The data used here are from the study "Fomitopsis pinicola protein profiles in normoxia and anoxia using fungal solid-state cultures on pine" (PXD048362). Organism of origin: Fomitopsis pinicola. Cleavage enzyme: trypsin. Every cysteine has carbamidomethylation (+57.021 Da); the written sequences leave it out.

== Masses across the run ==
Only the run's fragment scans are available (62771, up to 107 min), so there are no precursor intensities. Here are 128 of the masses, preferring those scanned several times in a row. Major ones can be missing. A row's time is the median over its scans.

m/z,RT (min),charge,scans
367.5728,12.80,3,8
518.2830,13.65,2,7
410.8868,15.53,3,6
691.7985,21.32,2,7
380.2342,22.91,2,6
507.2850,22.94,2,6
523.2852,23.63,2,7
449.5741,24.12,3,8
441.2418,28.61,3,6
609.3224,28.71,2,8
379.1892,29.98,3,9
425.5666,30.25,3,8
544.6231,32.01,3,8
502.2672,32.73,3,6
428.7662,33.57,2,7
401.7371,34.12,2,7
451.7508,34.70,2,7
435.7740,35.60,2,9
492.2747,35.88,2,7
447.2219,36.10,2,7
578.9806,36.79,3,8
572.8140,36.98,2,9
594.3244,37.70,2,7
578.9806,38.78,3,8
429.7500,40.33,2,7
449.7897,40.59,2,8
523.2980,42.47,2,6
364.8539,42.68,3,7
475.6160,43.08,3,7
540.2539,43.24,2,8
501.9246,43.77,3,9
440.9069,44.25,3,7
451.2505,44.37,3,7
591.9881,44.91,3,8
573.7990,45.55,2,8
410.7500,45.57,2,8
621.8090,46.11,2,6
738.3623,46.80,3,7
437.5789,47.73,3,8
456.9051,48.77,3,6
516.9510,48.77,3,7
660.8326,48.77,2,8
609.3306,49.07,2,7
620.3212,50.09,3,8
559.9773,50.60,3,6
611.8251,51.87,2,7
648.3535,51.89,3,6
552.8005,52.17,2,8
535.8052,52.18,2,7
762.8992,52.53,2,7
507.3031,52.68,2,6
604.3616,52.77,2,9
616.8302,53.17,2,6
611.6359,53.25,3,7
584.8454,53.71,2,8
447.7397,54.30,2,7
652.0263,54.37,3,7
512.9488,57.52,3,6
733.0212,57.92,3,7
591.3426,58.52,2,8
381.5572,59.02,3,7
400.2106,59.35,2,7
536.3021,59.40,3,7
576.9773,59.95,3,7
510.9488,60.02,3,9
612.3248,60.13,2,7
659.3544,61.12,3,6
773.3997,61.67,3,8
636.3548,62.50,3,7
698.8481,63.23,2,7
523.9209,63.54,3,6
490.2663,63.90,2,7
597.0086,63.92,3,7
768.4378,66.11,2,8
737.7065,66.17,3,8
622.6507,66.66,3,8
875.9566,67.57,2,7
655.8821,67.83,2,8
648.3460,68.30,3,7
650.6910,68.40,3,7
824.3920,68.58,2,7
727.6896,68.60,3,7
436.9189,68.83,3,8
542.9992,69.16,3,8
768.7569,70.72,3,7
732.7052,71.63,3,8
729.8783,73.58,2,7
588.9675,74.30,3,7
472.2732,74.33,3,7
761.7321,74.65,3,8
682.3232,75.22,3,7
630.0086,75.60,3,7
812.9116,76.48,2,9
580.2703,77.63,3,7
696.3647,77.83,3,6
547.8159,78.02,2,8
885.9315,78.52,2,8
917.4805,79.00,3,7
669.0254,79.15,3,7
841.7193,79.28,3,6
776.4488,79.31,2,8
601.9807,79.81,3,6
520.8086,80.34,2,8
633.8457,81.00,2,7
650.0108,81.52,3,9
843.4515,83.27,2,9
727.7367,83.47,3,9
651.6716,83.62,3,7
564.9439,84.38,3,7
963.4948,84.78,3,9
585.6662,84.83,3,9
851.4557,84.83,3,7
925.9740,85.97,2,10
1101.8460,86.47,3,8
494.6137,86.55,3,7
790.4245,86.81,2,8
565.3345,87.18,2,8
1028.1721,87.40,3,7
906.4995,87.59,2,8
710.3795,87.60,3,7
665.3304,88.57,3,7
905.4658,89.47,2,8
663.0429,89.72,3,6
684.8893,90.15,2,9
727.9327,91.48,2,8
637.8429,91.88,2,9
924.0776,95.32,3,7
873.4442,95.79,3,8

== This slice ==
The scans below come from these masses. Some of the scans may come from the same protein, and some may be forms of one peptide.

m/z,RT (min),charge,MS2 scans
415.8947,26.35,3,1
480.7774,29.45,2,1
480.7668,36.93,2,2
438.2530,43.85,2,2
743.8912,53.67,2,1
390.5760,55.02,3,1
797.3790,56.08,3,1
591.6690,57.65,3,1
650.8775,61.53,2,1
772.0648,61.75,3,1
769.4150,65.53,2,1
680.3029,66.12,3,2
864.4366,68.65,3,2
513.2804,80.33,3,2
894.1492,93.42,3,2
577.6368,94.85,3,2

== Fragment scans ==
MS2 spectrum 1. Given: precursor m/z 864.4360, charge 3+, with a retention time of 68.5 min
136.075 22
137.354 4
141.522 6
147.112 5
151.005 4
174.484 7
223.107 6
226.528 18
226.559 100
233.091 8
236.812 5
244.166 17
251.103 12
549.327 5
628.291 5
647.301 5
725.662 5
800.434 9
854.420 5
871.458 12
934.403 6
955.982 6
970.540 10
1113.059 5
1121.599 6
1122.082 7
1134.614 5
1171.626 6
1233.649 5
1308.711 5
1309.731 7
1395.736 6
Fragment ions: {"imm Y": 136.075, "y2": 244.166, "b2": 251.103, "y8": 871.458, "y9": 970.540, "y7": 800.434, "b2-H2O": 233.091, "a2": 223.107, "y13": 1395.736, "y17-NH3^2": 955.982, "y8-NH3": 854.420, "y12": 1308.711, "y1": 147.112, "y20-NH3^2": 1113.059}
Putative IDs:
1. YSVGEQFFTHSPQLVASNQNLPK | 0.90

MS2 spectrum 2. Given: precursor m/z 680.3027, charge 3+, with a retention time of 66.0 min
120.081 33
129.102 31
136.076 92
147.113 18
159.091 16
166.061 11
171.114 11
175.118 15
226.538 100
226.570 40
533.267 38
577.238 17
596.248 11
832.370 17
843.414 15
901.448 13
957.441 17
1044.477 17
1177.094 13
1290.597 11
Fragment ions: {"imm Y": 136.076, "y5": 533.267, "imm F": 120.081, "y9": 1044.477, "y8": 957.441, "b7": 832.370, "b4": 577.238, "y7": 843.414, "y1": 175.118}
Putative IDs:
1. HYEFPTGYSNYFSAAER | 0.90

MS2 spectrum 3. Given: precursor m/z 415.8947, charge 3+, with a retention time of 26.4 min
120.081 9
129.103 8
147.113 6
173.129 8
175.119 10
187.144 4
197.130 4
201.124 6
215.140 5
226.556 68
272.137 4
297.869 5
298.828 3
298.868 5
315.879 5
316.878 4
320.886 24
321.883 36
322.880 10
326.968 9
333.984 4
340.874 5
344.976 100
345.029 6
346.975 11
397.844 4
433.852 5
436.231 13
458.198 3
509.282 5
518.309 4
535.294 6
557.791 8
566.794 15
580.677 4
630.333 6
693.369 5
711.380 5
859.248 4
Fragment ions: {"y10^2": 566.794, "y3": 436.231, "y1": 175.119, "imm F": 120.081, "y10-H2O^2": 557.791, "a2": 201.124, "y4": 535.294, "y9^2": 509.282, "b7": 711.380, "y6": 693.369}
Putative IDs:
1. IDRPAGTVNFR | 0.99

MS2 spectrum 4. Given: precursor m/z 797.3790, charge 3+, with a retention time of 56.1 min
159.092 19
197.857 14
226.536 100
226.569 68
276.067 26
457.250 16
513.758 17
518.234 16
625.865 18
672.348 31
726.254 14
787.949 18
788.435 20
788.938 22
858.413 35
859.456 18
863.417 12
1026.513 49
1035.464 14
Fragment ions: {"y9": 1026.513, "y7": 858.413, "y6": 672.348, "b2": 276.067, "imm W": 159.092, "y9^2": 513.758, "y4": 457.250, "b9^2": 518.234, "b9": 1035.464, "b6": 726.254}
Putative IDs:
1. CDPSEHPVLVTEPAWNTPANR | 0.90

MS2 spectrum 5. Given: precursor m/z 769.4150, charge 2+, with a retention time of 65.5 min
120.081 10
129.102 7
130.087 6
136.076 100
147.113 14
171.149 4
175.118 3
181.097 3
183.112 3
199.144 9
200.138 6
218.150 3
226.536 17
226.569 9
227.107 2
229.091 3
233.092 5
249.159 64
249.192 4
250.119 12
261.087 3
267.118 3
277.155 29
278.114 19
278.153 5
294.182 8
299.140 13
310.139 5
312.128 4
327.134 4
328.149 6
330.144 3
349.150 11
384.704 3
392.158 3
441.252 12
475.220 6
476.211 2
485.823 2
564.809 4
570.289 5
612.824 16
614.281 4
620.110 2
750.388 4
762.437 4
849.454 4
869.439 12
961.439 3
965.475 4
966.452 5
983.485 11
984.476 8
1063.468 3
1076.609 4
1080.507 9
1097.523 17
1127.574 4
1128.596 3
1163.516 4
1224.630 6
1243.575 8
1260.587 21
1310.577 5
Fragment ions: {"imm Y": 136.076, "b2": 278.114, "y1": 147.113, "a2": 250.119, "b3": 349.150, "y1-H2O": 129.102, "y1-NH3": 130.087, "y7": 762.437, "b2-NH3": 261.087}
Putative IDs:
1. NYALLNSSINTLSK | 0.90
Further peaks fit a co-eluting peptide: IYYNNTPTEFFK (2+), giving b2 277.155, y2 294.182, y3 441.252, y4 570.289, y7 869.439, y8 983.485, y9 1097.523, y10 1260.587

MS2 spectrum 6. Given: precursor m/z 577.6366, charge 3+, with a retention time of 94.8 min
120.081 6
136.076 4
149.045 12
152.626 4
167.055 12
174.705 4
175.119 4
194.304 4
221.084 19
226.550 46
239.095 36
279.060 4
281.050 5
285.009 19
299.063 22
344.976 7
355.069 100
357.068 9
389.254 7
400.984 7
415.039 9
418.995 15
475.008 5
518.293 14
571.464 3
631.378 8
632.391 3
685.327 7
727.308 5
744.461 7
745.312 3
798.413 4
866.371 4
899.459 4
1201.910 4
Fragment ions: {"y4": 518.293, "y5": 631.378, "y3": 389.254, "y6": 744.461, "b6-H2O": 727.308, "y1": 175.119, "b6": 745.312}
Putative IDs:
1. EGDEKWLELIETLR | 0.90

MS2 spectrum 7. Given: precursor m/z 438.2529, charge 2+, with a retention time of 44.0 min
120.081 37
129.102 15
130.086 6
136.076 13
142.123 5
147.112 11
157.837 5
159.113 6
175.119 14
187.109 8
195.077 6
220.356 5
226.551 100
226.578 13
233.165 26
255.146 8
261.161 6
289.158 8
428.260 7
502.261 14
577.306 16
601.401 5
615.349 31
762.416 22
Fragment ions: {"imm F": 120.081, "y5": 615.349, "a2": 233.165, "y6": 762.416, "y4": 502.261, "y1": 175.119, "y2-NH3": 255.146, "b2": 261.161}
Putative IDs:
1. IFLETPR | 0.95

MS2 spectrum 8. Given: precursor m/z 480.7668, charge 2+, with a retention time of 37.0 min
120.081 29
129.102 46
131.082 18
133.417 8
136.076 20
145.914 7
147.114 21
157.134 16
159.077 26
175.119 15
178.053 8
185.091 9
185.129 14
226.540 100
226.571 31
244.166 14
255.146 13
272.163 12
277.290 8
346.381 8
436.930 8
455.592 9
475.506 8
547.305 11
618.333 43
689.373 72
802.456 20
Fragment ions: {"b7": 689.373, "y5": 618.333, "imm F": 120.081, "b2": 159.077, "y7": 802.456, "a2": 131.082, "internal AI-CO": 157.134, "y1": 175.119, "a3": 244.166, "internal AI": 185.129, "y2-NH3": 255.146, "b3": 272.163, "y4": 547.305}
Putative IDs:
1. SAIAAQFPR | 0.99

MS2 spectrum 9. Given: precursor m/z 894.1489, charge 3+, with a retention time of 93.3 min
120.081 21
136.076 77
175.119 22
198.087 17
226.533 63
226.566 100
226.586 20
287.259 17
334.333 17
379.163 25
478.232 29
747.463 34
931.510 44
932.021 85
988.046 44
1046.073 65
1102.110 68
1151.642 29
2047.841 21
Fragment ions: {"imm Y": 136.076, "y21^2": 1102.110, "y18^2": 931.510, "y19^2": 988.046, "y6": 747.463, "b5": 478.232, "y22^2": 1151.642, "b4": 379.163, "y1": 175.119, "imm F": 120.081, "b3-H2O": 198.087}
Putative IDs:
1. GSAYVIDIGSSTASVTPVIDGFVLRR | 0.60
2. none of these | 0.40

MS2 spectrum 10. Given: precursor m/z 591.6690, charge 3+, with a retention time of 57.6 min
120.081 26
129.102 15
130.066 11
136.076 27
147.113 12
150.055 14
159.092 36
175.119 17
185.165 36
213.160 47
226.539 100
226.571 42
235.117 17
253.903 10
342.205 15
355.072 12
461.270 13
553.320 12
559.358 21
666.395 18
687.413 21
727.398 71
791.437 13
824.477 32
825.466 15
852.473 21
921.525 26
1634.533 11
Fragment ions: {"imm W": 159.092, "y7": 824.477, "y8": 921.525, "y5": 559.358, "b7": 852.473, "y6": 687.413, "b6": 666.395, "y1": 175.119, "y8^2": 461.270, "b14-NH3^2": 791.437, "b5": 553.320}
Putative IDs:
1. RPGIELWPHQLIASR | 0.99

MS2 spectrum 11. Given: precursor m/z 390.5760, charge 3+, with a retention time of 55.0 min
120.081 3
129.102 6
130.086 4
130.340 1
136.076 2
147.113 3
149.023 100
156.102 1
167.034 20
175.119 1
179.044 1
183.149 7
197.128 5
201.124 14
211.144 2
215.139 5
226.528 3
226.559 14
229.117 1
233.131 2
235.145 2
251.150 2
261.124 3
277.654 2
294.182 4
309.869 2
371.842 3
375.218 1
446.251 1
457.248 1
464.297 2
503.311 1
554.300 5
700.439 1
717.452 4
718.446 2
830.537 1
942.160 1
Fragment ions: {"y1-H2O": 129.102, "a2": 215.139, "y6": 717.452, "y1-NH3": 130.086, "y1": 147.113, "y8^3": 309.869, "y8^2": 464.297, "y3": 375.218, "y4": 503.311, "y7": 830.537}
Putative IDs:
1. ELPITLKLDK | 0.90

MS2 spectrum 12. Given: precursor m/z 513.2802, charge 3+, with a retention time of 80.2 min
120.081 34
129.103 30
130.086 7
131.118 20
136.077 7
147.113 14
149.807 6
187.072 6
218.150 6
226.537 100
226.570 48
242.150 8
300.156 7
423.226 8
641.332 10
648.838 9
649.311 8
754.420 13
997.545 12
Fragment ions: {"imm F": 120.081, "y1-H2O": 129.103, "y1": 147.113, "y6": 754.420, "y8": 997.545, "y5": 641.332, "y11^2": 648.838, "y3": 423.226, "b2": 242.150, "internal DAL": 300.156, "y1-NH3": 130.086}
Putative IDs:
1. LQDALDKLFAFEK | 0.99

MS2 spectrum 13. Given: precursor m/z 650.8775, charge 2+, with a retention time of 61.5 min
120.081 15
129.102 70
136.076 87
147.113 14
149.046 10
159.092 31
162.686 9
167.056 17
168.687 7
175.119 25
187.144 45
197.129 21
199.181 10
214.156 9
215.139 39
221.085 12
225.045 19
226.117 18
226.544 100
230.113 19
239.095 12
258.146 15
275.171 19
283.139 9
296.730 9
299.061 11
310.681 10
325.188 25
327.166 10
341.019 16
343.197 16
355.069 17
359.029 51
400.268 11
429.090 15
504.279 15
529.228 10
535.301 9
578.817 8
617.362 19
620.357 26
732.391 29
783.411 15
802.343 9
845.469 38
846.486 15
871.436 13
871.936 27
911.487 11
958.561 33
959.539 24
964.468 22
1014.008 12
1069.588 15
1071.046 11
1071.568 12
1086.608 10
Fragment ions: {"y1-H2O": 129.102, "a2": 187.144, "b2": 215.139, "y7": 845.469, "y8": 958.561, "y6": 732.391, "b3-H2O": 325.188, "b2-H2O": 197.129, "y5": 617.362, "y2": 275.171, "b3": 343.197, "y4": 504.279, "y9-NH3": 1069.588, "y2-NH3": 258.146, "y1": 147.113, "y9": 1086.608, "y9-NH3^2": 535.301}
Putative IDs:
1. LTQLLDLTQQK | 0.99

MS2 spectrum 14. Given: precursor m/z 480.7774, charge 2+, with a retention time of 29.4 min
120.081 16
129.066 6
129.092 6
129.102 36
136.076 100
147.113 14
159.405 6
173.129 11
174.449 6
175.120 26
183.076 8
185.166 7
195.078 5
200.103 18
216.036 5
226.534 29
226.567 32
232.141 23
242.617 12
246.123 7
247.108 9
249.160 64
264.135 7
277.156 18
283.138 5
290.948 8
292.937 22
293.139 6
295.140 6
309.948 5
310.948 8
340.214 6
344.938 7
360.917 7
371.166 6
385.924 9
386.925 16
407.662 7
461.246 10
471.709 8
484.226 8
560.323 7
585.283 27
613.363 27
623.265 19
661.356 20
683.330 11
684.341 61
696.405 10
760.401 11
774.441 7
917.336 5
Fragment ions: {"y1": 175.120, "y2": 232.141, "y7": 661.356, "y5": 461.246, "y8": 774.441, "y6": 560.323}
Putative IDs:
1. VSLTVTAGGR | 0.90

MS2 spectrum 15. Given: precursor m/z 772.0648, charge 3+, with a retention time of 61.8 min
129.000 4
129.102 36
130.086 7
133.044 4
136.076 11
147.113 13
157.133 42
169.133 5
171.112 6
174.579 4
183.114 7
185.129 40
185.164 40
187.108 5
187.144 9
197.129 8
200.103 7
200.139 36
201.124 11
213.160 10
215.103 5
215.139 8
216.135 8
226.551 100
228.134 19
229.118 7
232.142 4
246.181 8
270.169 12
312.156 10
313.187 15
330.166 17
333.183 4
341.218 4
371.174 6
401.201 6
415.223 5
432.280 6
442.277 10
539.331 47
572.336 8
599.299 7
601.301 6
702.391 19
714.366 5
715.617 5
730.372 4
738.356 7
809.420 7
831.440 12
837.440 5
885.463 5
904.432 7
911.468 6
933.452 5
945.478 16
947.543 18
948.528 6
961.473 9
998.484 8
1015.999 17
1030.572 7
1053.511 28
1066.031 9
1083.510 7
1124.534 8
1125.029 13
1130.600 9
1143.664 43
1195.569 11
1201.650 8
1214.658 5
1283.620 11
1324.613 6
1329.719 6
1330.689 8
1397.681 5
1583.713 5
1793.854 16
Fragment ions: {"a2": 157.133, "b2": 185.129, "y1-H2O": 129.102, "y19^2": 1015.999, "y1": 147.113, "y11": 1130.600, "y2": 246.181, "y12": 1201.650, "y13": 1330.689, "y1-NH3": 130.086, "y7-NH3": 714.366}
Putative IDs:
1. ALVDENTLQEAGVKDGDELAVK | 0.90
Further peaks fit a co-eluting peptide: ITDAPVTETAIATLK (2+), giving b2 215.139, b3 330.166, b4 401.201, y4 432.280, y9 947.543, y11 1143.664, y13 1329.719

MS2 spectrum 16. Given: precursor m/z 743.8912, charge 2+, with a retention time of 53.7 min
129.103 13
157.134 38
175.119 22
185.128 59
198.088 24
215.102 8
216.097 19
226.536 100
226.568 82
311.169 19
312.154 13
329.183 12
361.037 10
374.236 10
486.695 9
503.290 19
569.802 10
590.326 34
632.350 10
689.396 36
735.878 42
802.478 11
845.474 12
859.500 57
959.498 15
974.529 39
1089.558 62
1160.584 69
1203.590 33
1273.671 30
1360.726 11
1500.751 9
Against scan 15, this peptide measures about 827.40 Da lighter. The peaks in common include that scan's b2. Moved by the same mass: scan 15's y12 to 374.236 (y4 here), y13 to 503.290 (y5 here).
Fragment ions: {"b2": 185.128, "a2": 157.134, "y11": 1203.590, "y5": 503.290, "y9": 959.498, "y1-H2O": 129.103, "y8": 845.474, "y4": 374.236}
Putative IDs:
1. ALVDENTLQEAGVK | 0.90
Further peaks fit a co-eluting peptide: QSIADDGLVSQSLR (2+), giving y1 175.119, b2 216.097, b3 329.183, y5 590.326, y6 689.396, y7 802.478, y8 859.500, y9 974.529, y10 1089.558, y11 1160.584, y12 1273.671

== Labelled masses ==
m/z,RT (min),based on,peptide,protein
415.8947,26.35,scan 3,IDRPAGTVNFR,PCI domain-containing protein (S8EG15)
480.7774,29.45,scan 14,VSLTVTAGGR,very-long-chain enoyl-CoA reductase (S8G5Y4)
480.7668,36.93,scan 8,SAIAAQFPR,very-long-chain enoyl-CoA reductase (S8G5Y4)
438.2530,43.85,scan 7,IFLETPR,PCI domain-containing protein (S8EG15)
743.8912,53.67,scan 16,ALVDENTLQEAGVK,very-long-chain enoyl-CoA reductase (S8G5Y4)
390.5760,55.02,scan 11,ELPITLKLDK,very-long-chain enoyl-CoA reductase (S8G5Y4)
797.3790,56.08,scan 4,CDPSEHPVLVTEPAWNTPANR,Actin protein Arp4p (S8FNM8)
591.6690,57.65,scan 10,RPGIELWPHQLIASR,Actin protein Arp4p (S8FNM8)
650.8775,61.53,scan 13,LTQLLDLTQQK,PCI domain-containing protein (S8EG15)
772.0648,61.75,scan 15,ALVDENTLQEAGVKDGDELAVK,very-long-chain enoyl-CoA reductase (S8G5Y4)
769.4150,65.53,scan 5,NYALLNSSINTLSK,PCI domain-containing protein (S8EG15)
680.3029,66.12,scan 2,HYEFPTGYSNYFSAAER,Actin protein Arp4p (S8FNM8)
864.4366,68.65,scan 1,YSVGEQFFTHSPQLVASNQNLPK,Actin protein Arp4p (S8FNM8)
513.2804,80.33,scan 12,LQDALDKLFAFEK,PCI domain-containing protein (S8EG15)
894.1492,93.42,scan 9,GSAYVIDIGSSTASVTPVIDGFVLRR (uncertain),"Actin protein Arp4p (S8FNM8), if the peptide is right"
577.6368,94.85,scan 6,EGDEKWLELIETLR,PCI domain-containing protein (S8EG15)

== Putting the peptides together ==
- Scans 1, 2, 4 and 10: 4 peptides of Actin protein Arp4p (FOMPIDRAFT_128928, S8FNM8, Fomitopsis schrenkii). These scans cover residues 131-151, 234-248 and 309-348 of its 470 residues. Scan 9 may belong here too.
- Scans 3, 5, 6, 7, 12 and 13: 6 peptides of PCI domain-containing protein (FOMPIDRAFT_1114494, S8EG15, Fomitopsis schrenkii). These scans cover residues 31-43, 70-83, 110-123, 130-136, 404-414 and 432-442 of its 485 residues.
- Scans 8, 11, 14, 15 and 16: 5 peptides of very-long-chain enoyl-CoA reductase (FOMPIDRAFT_1021388, S8G5Y4, Fomitopsis schrenkii). These scans cover residues 2-11, 17-26, 38-46 and 62-83 of its 312 residues.